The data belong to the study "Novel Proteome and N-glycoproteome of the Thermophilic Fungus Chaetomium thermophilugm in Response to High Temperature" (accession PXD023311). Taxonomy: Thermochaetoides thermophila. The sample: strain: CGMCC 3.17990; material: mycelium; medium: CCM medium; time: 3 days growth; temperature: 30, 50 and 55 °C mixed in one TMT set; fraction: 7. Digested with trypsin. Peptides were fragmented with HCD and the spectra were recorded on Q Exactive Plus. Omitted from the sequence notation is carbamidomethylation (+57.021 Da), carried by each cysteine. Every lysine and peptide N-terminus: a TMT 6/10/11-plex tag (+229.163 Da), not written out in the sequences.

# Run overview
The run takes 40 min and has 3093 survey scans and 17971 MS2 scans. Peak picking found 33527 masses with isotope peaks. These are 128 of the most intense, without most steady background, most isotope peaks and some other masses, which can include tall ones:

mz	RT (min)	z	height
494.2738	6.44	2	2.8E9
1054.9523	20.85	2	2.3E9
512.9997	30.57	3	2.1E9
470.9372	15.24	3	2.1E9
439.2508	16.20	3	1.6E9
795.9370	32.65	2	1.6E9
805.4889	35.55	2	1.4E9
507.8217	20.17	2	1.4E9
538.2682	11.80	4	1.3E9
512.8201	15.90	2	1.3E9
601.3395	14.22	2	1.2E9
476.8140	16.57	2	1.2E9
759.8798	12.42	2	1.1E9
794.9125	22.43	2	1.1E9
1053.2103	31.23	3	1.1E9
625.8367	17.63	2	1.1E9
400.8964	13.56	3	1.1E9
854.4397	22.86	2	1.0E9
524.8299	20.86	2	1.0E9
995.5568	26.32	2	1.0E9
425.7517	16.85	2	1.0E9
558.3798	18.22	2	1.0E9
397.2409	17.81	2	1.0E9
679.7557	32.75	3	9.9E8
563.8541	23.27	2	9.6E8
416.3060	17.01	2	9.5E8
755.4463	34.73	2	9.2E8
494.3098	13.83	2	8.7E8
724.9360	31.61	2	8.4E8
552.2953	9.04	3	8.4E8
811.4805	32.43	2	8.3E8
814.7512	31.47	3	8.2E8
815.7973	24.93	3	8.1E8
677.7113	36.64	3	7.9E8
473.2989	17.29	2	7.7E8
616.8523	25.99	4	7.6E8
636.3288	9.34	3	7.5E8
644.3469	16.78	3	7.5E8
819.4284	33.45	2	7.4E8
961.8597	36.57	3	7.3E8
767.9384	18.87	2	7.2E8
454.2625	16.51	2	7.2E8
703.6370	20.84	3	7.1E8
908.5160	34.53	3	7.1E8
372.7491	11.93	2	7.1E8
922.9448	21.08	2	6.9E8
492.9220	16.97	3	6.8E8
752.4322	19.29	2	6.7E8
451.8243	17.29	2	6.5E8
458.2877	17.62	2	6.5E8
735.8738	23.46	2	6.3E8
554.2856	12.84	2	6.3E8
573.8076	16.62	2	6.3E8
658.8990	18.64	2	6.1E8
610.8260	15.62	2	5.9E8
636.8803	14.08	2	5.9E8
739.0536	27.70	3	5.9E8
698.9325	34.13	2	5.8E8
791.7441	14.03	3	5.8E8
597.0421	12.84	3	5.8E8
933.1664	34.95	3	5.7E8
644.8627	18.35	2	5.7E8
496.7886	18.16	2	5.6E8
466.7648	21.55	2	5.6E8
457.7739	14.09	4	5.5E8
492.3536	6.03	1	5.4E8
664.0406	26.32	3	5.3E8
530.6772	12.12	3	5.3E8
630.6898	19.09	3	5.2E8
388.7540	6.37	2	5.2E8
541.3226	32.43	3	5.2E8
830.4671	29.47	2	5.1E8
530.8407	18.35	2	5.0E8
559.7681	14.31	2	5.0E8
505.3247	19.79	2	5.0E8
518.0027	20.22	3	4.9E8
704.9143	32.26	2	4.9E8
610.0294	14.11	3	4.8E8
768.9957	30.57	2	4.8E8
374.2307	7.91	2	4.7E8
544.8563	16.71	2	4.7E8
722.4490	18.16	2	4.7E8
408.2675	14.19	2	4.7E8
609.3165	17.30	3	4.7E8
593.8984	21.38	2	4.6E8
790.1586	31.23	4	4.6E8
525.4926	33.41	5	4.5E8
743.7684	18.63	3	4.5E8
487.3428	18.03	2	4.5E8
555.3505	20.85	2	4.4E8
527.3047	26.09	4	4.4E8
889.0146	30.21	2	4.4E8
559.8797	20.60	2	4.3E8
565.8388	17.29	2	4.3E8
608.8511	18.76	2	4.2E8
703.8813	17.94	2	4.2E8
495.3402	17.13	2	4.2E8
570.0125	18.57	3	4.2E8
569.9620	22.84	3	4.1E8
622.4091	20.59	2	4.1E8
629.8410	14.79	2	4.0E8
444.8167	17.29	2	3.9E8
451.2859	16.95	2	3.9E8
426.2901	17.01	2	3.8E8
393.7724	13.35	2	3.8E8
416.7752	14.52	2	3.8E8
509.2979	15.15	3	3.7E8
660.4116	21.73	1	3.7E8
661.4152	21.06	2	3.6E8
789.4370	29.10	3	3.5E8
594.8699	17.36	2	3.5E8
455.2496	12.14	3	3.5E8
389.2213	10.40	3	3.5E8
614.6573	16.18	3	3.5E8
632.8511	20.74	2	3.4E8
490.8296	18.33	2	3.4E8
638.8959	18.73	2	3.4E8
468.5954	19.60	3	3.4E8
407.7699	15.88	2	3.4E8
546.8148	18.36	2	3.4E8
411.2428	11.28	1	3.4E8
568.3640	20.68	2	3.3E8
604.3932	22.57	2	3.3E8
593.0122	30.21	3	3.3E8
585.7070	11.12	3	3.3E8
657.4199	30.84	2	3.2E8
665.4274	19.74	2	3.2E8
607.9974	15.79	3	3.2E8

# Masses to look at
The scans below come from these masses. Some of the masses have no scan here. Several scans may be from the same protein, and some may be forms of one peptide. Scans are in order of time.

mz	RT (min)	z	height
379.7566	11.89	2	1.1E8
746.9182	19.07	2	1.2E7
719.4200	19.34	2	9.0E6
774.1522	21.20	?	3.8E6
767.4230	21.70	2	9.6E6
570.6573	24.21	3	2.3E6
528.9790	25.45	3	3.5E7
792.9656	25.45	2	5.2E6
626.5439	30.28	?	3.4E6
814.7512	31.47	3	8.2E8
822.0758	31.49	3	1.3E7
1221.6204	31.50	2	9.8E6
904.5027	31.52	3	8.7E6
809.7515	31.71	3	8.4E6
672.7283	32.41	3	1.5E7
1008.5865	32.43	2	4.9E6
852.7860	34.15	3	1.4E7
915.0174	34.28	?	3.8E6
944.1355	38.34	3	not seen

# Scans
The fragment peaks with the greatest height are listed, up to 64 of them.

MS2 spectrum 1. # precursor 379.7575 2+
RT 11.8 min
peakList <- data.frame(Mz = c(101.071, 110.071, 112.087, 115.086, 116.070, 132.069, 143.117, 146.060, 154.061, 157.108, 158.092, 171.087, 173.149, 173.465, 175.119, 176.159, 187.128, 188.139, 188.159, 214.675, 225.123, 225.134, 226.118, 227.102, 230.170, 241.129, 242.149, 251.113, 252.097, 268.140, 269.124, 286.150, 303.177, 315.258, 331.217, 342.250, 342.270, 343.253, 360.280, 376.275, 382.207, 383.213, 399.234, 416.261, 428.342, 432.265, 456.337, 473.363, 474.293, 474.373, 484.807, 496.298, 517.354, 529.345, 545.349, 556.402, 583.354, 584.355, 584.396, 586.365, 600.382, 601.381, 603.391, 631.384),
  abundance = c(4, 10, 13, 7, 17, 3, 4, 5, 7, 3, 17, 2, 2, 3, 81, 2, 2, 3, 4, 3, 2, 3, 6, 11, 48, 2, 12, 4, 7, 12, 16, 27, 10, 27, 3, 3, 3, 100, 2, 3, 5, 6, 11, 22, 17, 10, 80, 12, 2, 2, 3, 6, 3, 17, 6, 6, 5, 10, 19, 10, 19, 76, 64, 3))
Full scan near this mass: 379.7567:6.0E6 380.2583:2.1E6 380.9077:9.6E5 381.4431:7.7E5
Leading candidate: not identified

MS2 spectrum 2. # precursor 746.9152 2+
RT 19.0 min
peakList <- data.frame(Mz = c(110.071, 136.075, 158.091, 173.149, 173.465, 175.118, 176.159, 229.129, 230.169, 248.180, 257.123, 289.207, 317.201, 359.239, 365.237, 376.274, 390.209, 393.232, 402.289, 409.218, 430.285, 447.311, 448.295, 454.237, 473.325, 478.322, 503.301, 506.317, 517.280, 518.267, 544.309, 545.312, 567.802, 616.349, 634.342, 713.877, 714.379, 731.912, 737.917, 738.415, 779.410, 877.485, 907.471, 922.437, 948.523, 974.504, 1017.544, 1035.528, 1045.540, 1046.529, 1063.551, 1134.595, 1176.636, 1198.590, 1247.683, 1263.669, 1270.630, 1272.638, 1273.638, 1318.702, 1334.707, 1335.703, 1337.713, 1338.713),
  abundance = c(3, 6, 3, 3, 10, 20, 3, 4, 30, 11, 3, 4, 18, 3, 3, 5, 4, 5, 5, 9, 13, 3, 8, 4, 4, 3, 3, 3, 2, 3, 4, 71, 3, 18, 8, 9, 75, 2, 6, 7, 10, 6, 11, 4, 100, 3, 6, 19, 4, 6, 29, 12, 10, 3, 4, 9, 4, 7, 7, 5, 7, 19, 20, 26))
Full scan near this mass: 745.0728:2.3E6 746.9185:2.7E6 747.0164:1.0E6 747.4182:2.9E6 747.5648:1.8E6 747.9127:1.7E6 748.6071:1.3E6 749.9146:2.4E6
Leading candidate: unknown

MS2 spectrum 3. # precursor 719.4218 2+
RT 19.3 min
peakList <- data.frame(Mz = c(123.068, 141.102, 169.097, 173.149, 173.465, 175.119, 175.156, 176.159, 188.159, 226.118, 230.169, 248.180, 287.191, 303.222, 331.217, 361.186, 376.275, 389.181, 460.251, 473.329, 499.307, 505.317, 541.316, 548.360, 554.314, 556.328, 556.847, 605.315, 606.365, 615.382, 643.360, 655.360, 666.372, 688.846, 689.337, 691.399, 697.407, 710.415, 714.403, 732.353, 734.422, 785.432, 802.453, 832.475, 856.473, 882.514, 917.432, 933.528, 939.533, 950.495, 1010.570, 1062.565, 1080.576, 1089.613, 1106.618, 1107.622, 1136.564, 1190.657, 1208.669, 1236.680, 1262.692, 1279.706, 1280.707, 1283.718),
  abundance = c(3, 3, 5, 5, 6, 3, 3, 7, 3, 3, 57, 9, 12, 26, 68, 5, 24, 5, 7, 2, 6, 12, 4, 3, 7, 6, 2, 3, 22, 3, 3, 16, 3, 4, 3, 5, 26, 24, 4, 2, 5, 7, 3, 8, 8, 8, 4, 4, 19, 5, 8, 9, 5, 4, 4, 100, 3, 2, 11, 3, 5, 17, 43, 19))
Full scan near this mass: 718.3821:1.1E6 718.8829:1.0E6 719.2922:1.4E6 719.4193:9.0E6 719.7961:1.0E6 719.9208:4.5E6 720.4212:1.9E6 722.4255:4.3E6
Leading candidate: TPAGYLTEK [99%]
From: Tubulin folding cofactor C-like protein (CTHT_0016400, G0S291, Chaetomium thermophilum)
Fragment assignments:
y1 376.275
y2 505.317
y3 606.365
y5 882.514
y6 939.533
y7 1010.570
y8 1107.622
y8²⁺ 554.314
b1 331.217
b3 499.307
b4 556.328
b6 832.475
b7 933.528
b8 1062.565
y8-H2O 1089.613
a1 303.222
precursor-H2O²⁺ 710.415
internal PA-CO 141.102
internal PA 169.097
internal PAG 226.118
internal PAGY 389.181
cleaved tag 230.169

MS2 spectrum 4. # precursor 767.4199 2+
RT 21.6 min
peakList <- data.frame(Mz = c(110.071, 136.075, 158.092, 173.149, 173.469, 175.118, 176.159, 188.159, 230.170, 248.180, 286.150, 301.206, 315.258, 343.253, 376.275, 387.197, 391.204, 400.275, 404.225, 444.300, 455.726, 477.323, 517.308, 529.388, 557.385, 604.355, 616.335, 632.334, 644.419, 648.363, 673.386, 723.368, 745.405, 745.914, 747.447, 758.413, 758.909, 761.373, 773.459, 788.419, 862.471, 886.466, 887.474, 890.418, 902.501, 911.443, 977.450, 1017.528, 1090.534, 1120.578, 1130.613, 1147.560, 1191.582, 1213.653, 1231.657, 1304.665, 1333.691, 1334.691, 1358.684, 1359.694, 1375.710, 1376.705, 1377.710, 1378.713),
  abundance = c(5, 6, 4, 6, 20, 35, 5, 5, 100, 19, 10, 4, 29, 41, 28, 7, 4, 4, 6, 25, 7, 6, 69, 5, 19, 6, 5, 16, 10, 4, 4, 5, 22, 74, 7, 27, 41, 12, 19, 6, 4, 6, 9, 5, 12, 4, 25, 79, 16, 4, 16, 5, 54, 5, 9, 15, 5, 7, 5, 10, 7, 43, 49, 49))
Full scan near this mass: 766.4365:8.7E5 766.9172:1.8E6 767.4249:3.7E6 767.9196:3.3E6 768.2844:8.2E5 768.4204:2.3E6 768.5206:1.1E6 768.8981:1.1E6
Leading candidate: ITLSEEDLTQR [99%]
From: Putative mRNA transport regulator (Mtr10) protein (CTHT_0038270, G0S8J1, Chaetomium thermophilum)
Fragment assignments:
y1 175.118
y3 404.225
y4 517.308
y5 632.334
y6 761.373
y7 890.418
y8 977.450
y9 1090.534
y10 1191.582
b1 343.253
b2 444.300
b3 557.385
b4 644.419
b5 773.459
b6 902.501
b7 1017.528
b8 1130.613
b9 1231.657
y1-NH3 158.092
y2-NH3 286.150
y3-NH3 387.197
b9-H2O 1213.653
a1 315.258
a3 529.388
precursor-H2O²⁺ 758.413
precursor-NH3²⁺ 758.909
cleaved tag 230.170

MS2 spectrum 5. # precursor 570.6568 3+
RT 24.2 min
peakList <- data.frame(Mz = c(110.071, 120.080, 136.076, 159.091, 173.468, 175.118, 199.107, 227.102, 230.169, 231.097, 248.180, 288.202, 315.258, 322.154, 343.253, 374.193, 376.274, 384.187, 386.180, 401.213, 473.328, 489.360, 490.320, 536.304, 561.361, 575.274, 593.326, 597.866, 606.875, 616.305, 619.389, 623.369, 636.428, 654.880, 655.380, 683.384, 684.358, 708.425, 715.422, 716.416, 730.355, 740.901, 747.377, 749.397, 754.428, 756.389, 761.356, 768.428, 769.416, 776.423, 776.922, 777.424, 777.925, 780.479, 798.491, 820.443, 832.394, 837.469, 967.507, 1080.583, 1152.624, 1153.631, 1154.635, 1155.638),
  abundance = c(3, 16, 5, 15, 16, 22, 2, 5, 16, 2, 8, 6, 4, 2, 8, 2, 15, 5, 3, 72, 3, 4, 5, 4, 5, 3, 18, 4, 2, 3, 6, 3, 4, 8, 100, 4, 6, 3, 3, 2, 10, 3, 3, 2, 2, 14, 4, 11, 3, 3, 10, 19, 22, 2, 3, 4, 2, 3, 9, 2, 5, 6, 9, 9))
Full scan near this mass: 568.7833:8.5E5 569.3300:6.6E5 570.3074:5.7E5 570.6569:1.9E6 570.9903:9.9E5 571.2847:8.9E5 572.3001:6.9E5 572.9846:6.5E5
Leading candidate: IFAFEKDPER [99%]
From: SAM-dependent MTase RsmB/NOP-type domain-containing protein (CTHT_0027460, G0S752, Chaetomium thermophilum)
Fragment assignments:
y1 175.118
y3 401.213
y9²⁺ 684.358
b1 343.253
b2 490.320
b3 561.361
b4 708.425
b5 837.469
b6²⁺ 597.866
b7²⁺ 655.380
b9²⁺ 768.428
y3-NH3 384.187
a1 315.258
internal PE-CO 199.107
internal PE 227.102
internal FEKD 749.397
immonium F 120.080
cleaved tag 230.169

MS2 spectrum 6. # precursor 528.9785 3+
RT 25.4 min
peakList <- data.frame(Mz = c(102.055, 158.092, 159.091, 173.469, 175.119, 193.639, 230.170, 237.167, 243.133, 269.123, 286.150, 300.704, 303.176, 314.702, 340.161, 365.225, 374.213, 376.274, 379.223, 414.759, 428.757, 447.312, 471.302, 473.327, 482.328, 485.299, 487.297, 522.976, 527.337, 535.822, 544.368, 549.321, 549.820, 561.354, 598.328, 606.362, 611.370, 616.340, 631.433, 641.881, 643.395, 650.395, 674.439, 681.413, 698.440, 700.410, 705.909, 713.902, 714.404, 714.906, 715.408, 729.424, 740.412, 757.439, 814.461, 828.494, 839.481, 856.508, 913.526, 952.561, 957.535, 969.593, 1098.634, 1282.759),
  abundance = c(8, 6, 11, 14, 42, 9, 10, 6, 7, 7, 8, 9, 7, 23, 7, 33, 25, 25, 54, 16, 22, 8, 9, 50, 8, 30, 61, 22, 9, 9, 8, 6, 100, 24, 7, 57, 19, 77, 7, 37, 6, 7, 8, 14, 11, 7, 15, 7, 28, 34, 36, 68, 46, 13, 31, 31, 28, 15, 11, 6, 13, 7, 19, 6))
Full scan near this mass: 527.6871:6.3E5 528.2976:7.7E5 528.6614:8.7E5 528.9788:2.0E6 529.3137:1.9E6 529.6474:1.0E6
Leading candidate: RLEEVLELAQR [99%]
From: Uncharacterized protein (CTHT_0038100, G0S8A2, Chaetomium thermophilum)
Fragment assignments:
y1 175.119
y2 303.176
y3 374.213
y4 487.297
y5 616.340
y6 729.424
y7 828.494
y8 957.535
b1²⁺ 193.639
b3²⁺ 314.702
b4 757.439
b4²⁺ 379.223
b5 856.508
b5²⁺ 428.757
b6 969.593
b6²⁺ 485.299
b7 1098.634
b7²⁺ 549.820
b8²⁺ 606.362
b9 1282.759
b9²⁺ 641.881
b10²⁺ 705.909
y1-NH3 158.092
y2-NH3 286.150
y5-H2O 598.328
b2-NH3 482.328
b3-NH3 611.370
b4-NH3 740.412
b5-NH3 839.481
b6-NH3 952.561
precursor-H2O³⁺ 522.976
internal LE 243.133
immonium E 102.055
cleaved tag 230.170
Probable co-eluting peptide: NVSLGNVLNAK (3+, m/z 529.66): y1 376.274, y2 447.312, y3 561.354, b4 643.395, y4 674.439, b6 814.461, b7 913.526

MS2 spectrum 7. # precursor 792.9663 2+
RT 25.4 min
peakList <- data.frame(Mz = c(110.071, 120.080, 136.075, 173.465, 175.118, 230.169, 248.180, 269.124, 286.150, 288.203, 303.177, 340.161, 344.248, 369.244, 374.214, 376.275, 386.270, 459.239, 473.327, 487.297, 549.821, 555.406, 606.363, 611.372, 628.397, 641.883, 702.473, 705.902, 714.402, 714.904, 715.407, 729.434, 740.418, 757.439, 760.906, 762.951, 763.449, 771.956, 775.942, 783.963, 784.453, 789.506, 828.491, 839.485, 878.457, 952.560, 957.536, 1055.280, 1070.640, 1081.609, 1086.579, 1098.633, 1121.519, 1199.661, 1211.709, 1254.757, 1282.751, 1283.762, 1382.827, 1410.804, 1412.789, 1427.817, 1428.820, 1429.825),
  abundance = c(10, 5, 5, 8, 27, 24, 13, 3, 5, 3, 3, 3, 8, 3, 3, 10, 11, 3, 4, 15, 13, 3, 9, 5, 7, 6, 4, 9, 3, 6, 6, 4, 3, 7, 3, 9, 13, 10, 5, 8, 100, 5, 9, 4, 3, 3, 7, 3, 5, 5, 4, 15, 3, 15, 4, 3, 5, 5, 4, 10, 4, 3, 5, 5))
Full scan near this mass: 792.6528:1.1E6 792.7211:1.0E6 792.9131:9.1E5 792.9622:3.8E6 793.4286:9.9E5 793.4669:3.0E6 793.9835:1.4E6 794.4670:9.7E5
Same neutral mass as scan 6, at another charge and at about the same time. Shared peaks include that scan's b9, b9²⁺, y1, y2, y3, y4, y7 and y8.
Leading candidate: RLEEVLELAQR [99%]
From: Uncharacterized protein (CTHT_0038100, G0S8A2, Chaetomium thermophilum)
Fragment assignments:
y1 175.118
y2 303.177
y3 374.214
y4 487.297
y7 828.491
y8 957.536
y9 1086.579
y10 1199.661
b1 386.270
b3 628.397
b4 757.439
b7 1098.633
b7²⁺ 549.821
b8 1211.709
b8²⁺ 606.363
b9 1282.751
b9²⁺ 641.883
b10 1410.804
y2-NH3 286.150
b3-NH3 611.372
b4-NH3 740.418
b5-NH3 839.485
b6-NH3 952.560
b7-NH3 1081.609
a7 1070.640
a9 1254.757
precursor-H2O²⁺ 783.963
precursor-NH3²⁺ 784.453
cleaved tag 230.169
b9 13C 1283.762

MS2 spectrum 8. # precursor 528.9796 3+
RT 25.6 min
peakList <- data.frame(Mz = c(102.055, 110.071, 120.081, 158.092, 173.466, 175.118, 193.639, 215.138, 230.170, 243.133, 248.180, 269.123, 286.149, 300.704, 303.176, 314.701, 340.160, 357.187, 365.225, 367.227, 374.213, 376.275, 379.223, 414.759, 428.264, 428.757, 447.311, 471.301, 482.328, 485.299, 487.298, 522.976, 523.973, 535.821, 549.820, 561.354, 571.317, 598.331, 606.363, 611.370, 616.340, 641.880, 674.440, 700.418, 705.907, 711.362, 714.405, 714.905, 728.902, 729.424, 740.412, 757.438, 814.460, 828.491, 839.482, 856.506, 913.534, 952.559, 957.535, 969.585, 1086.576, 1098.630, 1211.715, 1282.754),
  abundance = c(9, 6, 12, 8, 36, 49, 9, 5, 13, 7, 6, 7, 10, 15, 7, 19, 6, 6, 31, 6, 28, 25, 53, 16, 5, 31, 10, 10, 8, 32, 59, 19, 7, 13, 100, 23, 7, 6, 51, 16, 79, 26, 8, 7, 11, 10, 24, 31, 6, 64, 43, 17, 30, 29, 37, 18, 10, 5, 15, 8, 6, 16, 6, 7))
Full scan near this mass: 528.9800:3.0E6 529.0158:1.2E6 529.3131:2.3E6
Same neutral mass as scan 7, at another charge and at about the same time. Recurring here: that scan's b9²⁺, y1, y2, y3, y4, y7, y8 and y9.
Leading candidate: RLEEVLELAQR [99%]
From: Uncharacterized protein (CTHT_0038100, G0S8A2, Chaetomium thermophilum)
Fragment assignments:
y1 175.118
y2 303.176
y3 374.213
y4 487.298
y5 616.340
y6 729.424
y7 828.491
y8 957.535
y9 1086.576
b1²⁺ 193.639
b3²⁺ 314.701
b4 757.438
b4²⁺ 379.223
b5 856.506
b5²⁺ 428.757
b6 969.585
b6²⁺ 485.299
b7 1098.630
b7²⁺ 549.820
b8 1211.715
b8²⁺ 606.363
b9 1282.754
b9²⁺ 641.880
b10²⁺ 705.907
y1-NH3 158.092
y2-NH3 286.149
y3-NH3 357.187
y5-H2O 598.331
b2-NH3 482.328
b3-NH3 611.370
b4-NH3 740.412
b5-NH3 839.482
b6-NH3 952.559
precursor-H2O³⁺ 522.976
internal LE-CO 215.138
internal LE 243.133
immonium E 102.055
cleaved tag 230.170
Probable co-eluting peptide: NVSLGNVLNAK (3+, m/z 529.66): y1 376.275, y2 447.311, y3 561.354, y4 674.440, b5 700.418, b6 814.460, b7 913.534

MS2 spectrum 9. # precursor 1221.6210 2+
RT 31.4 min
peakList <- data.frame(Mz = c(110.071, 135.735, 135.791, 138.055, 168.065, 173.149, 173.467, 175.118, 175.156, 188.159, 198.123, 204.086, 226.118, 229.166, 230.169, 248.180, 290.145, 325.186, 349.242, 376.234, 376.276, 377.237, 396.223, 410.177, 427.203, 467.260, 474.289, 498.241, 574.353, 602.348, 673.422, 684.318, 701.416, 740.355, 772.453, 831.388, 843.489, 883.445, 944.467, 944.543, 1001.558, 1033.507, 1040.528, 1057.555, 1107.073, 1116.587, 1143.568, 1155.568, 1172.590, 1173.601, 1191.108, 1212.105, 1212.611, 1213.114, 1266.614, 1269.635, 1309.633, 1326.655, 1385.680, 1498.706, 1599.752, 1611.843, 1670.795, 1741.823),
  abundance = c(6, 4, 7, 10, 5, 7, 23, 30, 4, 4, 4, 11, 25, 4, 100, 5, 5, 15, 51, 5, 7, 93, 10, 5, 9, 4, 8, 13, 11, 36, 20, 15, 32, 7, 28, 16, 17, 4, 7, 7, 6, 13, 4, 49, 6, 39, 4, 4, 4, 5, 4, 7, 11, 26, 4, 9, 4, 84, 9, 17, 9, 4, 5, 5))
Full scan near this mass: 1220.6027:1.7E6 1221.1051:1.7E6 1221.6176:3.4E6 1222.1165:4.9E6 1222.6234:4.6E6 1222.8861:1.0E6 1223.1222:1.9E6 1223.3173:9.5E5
Leading candidate: FPQVAATGDGPDIIFWAHDR [99%]
From: Maltose/maltodextrin-binding periplasmic protein (malE, P0AEX9, Escherichia coli)
Fragment assignments:
y1 175.118
y2 290.145
y3 427.203
y4 498.241
y5 684.318
y6 831.388
y7 944.467
y8 1057.555
y9 1172.590
y10 1269.635
y11 1326.655
y13 1498.706
y14 1599.752
y15 1670.795
y16 1741.823
y19²⁺ 1033.507
b1 377.237
b2 474.289
b3 602.348
b4 701.416
b5 772.453
b6 843.489
b7 944.543
b8 1001.558
b9 1116.587
b10 1173.601
b12 1385.680
b14 1611.843
y3-NH3 410.177
y8-NH3 1040.528
y11-NH3 1309.633
a1 349.242
a3 574.353
a4 673.422
precursor-H2O²⁺ 1212.611
precursor-NH3²⁺ 1213.114
internal PQ-CO 198.123
internal PQ 226.118
internal PQV 325.186
internal PQVA 396.223
internal PQVAA 467.260
immonium H 110.071
cleaved tag 230.169

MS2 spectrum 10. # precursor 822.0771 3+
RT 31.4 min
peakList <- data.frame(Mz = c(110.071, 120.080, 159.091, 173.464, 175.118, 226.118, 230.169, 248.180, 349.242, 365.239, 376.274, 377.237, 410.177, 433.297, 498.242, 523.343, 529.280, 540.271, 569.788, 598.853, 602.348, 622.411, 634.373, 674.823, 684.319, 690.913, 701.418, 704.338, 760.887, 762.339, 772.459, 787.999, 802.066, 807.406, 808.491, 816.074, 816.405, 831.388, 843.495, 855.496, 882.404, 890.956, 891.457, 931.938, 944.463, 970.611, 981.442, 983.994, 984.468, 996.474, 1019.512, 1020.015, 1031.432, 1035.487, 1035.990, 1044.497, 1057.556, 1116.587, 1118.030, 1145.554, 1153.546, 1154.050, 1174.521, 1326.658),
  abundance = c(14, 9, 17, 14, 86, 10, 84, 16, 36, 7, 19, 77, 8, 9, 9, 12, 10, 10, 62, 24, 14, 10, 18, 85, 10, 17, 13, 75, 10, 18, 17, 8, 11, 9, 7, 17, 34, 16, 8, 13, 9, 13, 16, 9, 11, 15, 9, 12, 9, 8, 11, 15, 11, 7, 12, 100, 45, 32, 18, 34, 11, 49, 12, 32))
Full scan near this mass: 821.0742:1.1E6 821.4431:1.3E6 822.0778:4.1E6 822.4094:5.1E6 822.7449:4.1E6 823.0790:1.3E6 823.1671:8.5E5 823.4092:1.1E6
Compared with scan 9, this peptide measures about 21.98 Da heavier. Shared peaks include scan 9's b6, y1, y4, y5, y6, y7, y8 and y11. Moved by the same mass, divided by the ion's charge: that scan's y19²⁺ to 1044.497.
Leading candidate: FPQVAATGDGPDIIFWAHDR + a sodium ion in place of a proton (+21.982 Da) (site open) [90%]
From: Maltose/maltodextrin-binding periplasmic protein (malE, P0AEX9, Escherichia coli)
Fragment assignments:
y1 175.118
y4 498.242
y5 684.319
y6 831.388
y7 944.463
y8 1057.556
y8²⁺ 529.280
y11 1326.658
y16²⁺ 882.404
y17²⁺ 931.938
y19²⁺ 1044.497
b1 377.237
b3 602.348
b4 701.418
b5 772.459
b6 843.495
b19²⁺ 1145.554
y3-NH3 410.177
y19-H2O²⁺ 1035.487
y19-NH3²⁺ 1035.990
a1 349.242
precursor-H2O³⁺ 816.074
precursor-NH3³⁺ 816.405
internal PQ 226.118
immonium H 110.071
immonium F 120.080
immonium W 159.091
cleaved tag 230.169

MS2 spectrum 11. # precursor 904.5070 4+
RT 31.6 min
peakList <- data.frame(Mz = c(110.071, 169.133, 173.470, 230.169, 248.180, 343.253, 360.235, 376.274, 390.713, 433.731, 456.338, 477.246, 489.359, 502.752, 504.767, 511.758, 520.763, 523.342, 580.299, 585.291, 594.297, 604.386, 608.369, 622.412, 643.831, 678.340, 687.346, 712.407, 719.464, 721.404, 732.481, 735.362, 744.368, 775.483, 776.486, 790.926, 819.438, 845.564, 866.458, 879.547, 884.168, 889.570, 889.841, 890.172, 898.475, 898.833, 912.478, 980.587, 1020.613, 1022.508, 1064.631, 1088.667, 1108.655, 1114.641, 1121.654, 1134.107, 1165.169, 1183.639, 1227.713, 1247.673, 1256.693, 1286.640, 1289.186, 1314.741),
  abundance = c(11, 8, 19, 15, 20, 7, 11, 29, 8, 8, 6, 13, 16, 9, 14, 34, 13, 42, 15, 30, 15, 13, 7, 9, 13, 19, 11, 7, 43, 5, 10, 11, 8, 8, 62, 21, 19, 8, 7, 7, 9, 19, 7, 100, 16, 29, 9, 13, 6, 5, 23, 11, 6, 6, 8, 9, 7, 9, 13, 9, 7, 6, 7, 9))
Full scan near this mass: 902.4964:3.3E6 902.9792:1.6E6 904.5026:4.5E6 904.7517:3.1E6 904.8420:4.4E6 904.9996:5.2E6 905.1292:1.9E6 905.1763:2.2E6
Leading candidate: none found

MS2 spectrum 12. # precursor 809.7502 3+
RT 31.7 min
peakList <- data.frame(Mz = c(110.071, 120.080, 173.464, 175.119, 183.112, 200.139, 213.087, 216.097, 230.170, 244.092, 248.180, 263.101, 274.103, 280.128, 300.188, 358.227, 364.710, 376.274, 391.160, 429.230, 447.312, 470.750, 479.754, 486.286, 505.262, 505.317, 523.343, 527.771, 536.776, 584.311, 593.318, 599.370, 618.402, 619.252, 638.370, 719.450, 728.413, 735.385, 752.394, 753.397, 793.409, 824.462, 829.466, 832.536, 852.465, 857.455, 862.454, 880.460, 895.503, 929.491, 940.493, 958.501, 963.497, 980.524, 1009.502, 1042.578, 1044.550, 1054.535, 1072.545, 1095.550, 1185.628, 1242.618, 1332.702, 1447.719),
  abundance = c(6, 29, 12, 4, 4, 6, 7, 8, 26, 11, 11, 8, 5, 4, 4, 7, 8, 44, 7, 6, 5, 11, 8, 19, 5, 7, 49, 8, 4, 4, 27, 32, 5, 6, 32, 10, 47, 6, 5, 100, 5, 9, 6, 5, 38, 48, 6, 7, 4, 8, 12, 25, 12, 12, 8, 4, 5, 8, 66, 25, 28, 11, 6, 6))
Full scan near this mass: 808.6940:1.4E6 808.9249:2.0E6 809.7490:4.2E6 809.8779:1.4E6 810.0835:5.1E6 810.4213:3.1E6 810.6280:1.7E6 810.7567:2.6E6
Leading candidate: QQLEETNLFDQVDDFK [99%]
From: Tubulin folding cofactor C-like protein (CTHT_0016400, G0S291, Chaetomium thermophilum)
Fragment assignments:
y1 376.274
y2 523.343
y3 638.370
y4 753.397
y5 852.465
y6 980.524
y7 1095.550
y8 1242.618
b1 358.227
b2 486.286
b3 599.370
b4 728.413
b5 857.455
b6 958.501
b7 1072.545
b8 1185.628
b9 1332.702
b10 1447.719
y4-H2O 735.385
y6-NH3 963.497
b6-H2O 940.493
b7-H2O 1054.535
a7 1044.550
internal TN 216.097
internal DQ 244.092
internal FD 263.101
internal FDQ 391.160
immonium F 120.080
cleaved tag 230.170

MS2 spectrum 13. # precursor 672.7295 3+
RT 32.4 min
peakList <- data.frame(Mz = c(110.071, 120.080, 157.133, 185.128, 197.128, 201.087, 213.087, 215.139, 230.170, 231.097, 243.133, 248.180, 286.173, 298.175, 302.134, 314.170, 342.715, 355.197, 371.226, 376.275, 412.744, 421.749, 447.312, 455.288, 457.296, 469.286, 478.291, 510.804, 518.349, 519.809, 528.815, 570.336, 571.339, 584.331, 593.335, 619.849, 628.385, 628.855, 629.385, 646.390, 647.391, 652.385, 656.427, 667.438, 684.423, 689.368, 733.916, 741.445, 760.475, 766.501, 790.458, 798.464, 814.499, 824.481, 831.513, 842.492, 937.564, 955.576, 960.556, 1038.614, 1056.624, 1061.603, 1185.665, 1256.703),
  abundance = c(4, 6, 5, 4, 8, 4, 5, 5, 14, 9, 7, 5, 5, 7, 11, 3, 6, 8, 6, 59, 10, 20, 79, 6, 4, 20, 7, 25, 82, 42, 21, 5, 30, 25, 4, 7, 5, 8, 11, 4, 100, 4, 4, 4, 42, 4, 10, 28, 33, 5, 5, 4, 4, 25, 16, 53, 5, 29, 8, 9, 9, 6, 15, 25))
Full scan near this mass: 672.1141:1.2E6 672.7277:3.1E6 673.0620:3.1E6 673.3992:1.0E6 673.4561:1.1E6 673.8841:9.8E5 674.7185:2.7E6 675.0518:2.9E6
Leading candidate: VNQIGTLTEAIQ[+0.9840]AAK [99%]
From: Enolase (CTHT_0067300, G0SGR6, Chaetomium thermophilum)
Fragment assignments:
y1 376.275
y2 447.312
y3 518.349
y4 647.391
y5 760.475
y6 831.513
y7 960.556
y8 1061.603
b3 571.339
b4 684.423
b5 741.445
b6 842.492
b7 955.576
b8 1056.624
b9 1185.665
b10 1256.703
y4-H2O 629.385
b6-H2O 824.481
b7-H2O 937.564
b8-H2O 1038.614
a4 656.427
a6 814.499
internal AI-CO 157.133
internal AI 185.128
internal TL-H2O 197.128
internal EA 201.087
internal TE-H2O 213.087
internal TL 215.139
internal TE 231.097
internal IQ[+0.9840] 243.133
internal TEA 302.134
internal EAI 314.170
cleaved tag 230.170

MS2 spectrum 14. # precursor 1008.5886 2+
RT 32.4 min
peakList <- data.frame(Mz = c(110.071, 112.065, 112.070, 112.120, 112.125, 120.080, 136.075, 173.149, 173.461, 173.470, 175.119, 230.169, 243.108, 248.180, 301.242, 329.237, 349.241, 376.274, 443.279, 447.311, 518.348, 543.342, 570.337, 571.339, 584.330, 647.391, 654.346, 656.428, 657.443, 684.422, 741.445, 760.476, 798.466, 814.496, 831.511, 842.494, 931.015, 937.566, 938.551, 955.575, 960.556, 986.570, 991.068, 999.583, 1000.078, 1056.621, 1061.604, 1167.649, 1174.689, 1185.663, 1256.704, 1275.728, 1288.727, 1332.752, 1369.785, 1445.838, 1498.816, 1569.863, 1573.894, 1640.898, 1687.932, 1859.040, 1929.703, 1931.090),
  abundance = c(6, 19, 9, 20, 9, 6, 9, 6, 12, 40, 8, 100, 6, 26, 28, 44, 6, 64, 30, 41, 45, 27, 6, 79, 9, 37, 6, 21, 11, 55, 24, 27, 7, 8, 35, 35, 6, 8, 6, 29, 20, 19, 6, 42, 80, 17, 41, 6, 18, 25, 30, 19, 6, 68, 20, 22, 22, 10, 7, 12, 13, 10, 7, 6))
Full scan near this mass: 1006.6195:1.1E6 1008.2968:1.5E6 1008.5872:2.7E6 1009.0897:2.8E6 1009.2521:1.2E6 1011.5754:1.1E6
The same neutral mass as scan 13, in a different charge state and at about the same time. The peaks in common include scan 13's y1, y2, y3, y4, y5, y6, y7 and y8.
Leading candidate: VNQIGTLTEAIQ[+0.9840]AAK [99%]
From: Enolase (CTHT_0067300, G0SGR6, Chaetomium thermophilum)
Fragment assignments:
y1 376.274
y2 447.311
y3 518.348
y4 647.391
y5 760.476
y6 831.511
y7 960.556
y8 1061.604
y9 1174.689
y10 1275.728
y11 1332.752
y12 1445.838
y13 1573.894
y14 1687.932
b1 329.237
b2 443.279
b3 571.339
b4 684.422
b5 741.445
b6 842.494
b7 955.575
b8 1056.621
b9 1185.663
b10 1256.704
b11 1369.785
b12 1498.816
b13 1569.863
b14 1640.898
b7-H2O 937.566
b7-NH3 938.551
b9-H2O 1167.649
a1 301.242
a3 543.342
a4 656.428
a6 814.496
precursor-H2O²⁺ 999.583
precursor-NH3²⁺ 1000.078
internal NQ 243.108
cleaved tag 230.169

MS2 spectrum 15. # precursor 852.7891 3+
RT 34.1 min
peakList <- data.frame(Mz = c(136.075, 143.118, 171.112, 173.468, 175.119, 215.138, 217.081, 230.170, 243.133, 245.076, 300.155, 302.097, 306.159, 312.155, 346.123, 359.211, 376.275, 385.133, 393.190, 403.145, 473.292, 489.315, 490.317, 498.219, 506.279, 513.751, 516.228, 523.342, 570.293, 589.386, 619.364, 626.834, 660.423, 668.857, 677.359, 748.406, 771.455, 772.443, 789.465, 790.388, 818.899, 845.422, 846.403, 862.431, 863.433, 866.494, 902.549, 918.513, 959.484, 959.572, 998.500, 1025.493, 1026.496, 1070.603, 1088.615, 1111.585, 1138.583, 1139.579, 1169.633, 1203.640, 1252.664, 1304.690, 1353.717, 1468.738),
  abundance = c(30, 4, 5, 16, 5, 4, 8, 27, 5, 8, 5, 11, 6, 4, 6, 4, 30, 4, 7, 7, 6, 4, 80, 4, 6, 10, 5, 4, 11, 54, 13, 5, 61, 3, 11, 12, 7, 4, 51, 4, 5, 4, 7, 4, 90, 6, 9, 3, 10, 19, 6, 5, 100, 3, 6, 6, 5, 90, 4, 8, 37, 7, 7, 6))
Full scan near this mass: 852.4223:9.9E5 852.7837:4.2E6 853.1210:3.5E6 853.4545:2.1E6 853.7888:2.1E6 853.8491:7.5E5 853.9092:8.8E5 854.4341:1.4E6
Leading candidate: EFLEN[+0.9840]YLLTDEGLEAVNK [99%]
From: Maltose/maltodextrin-binding periplasmic protein (malE, P0AEX9, Escherichia coli)
Fragment assignments:
y1 376.275
y2 490.317
y3 589.386
y4 660.423
y5 789.465
y6 902.549
y7 959.572
y8 1088.615
y9 1203.640
y10 1304.690
b1 359.211
b2 506.279
b3 619.364
b4 748.406
b5 863.433
b6 1026.496
b7 1139.579
b8 1252.664
b9 1353.717
b10 1468.738
y2-NH3 473.292
y5-H2O 771.455
y5-NH3 772.443
y8-H2O 1070.603
b5-H2O 845.422
b5-NH3 846.403
a6 998.500
a7 1111.585
internal GL-CO 143.118
internal GL 171.112
internal LT 215.138
internal TD 217.081
internal LE 243.133
internal EN[+0.9840] 245.076
internal EGL 300.155
internal DEG 302.097
internal TDE 346.123
internal TDEG 403.145
immonium Y 136.075
cleaved tag 230.170

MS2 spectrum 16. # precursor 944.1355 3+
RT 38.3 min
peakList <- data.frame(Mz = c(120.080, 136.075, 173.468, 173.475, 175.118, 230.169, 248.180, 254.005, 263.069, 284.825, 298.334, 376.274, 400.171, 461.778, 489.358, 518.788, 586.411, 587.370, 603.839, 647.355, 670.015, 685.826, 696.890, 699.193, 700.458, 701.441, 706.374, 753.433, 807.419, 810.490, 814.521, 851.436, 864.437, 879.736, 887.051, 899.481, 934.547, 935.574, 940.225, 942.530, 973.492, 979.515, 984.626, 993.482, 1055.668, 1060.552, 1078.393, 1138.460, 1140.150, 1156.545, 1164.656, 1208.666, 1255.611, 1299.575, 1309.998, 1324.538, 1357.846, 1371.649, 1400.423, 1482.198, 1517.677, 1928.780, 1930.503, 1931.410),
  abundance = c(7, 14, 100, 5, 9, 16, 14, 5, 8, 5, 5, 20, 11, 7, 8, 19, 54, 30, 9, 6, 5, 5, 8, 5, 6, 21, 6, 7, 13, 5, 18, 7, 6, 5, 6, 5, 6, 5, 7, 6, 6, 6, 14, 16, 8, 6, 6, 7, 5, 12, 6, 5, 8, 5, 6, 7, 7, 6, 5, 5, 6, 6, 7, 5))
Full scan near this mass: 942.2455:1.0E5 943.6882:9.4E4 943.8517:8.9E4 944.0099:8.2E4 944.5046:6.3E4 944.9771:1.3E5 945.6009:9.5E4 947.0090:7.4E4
Leading candidate: unknown

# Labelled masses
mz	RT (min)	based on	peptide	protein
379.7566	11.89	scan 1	unassigned	-
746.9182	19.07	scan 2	unassigned	-
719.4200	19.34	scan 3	TPAGYLTEK	Tubulin folding cofactor C-like protein (G0S291)
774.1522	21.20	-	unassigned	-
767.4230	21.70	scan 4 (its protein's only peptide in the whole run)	ITLSEEDLTQR	Putative mRNA transport regulator (Mtr10) protein (G0S8J1) (rests on one peptide)
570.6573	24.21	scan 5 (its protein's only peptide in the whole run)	IFAFEKDPER	SAM-dependent MTase RsmB/NOP-type domain-containing protein (G0S752) (rests on one peptide)
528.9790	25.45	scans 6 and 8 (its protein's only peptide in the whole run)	RLEEVLELAQR	Uncharacterized protein (G0S8A2) (rests on one peptide)
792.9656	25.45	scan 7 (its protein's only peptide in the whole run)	RLEEVLELAQR	Uncharacterized protein (G0S8A2) (rests on one peptide)
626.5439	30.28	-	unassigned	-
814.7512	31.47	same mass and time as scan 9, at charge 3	FPQVAATGDGPDIIFWAHDR	malE
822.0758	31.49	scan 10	FPQVAATGDGPDIIFWAHDR + a sodium ion in place of a proton (+21.982 Da) (site open)	malE
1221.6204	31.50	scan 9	FPQVAATGDGPDIIFWAHDR	malE
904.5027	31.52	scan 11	unassigned	-
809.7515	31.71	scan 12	QQLEETNLFDQVDDFK	Tubulin folding cofactor C-like protein (G0S291)
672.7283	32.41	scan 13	VNQIGTLTEAIQ[+0.9840]AAK	Enolase (G0SGR6)
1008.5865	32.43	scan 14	VNQIGTLTEAIQ[+0.9840]AAK	Enolase (G0SGR6)
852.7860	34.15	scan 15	EFLEN[+0.9840]YLLTDEGLEAVNK	malE
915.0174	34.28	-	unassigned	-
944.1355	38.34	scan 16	unassigned	-

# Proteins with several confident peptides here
- Scans 3 and 12: 2 peptides of Tubulin folding cofactor C-like protein (CTHT_0016400, G0S291, Chaetomium thermophilum). These scans cover residues 302-326 of its 377 residues.
- Scans 9, 10 and 15: 2 peptides of Maltose/maltodextrin-binding periplasmic protein (malE, P0AEX9, Escherichia coli). These scans cover residues 73-92 and 304-321 of its 396 residues.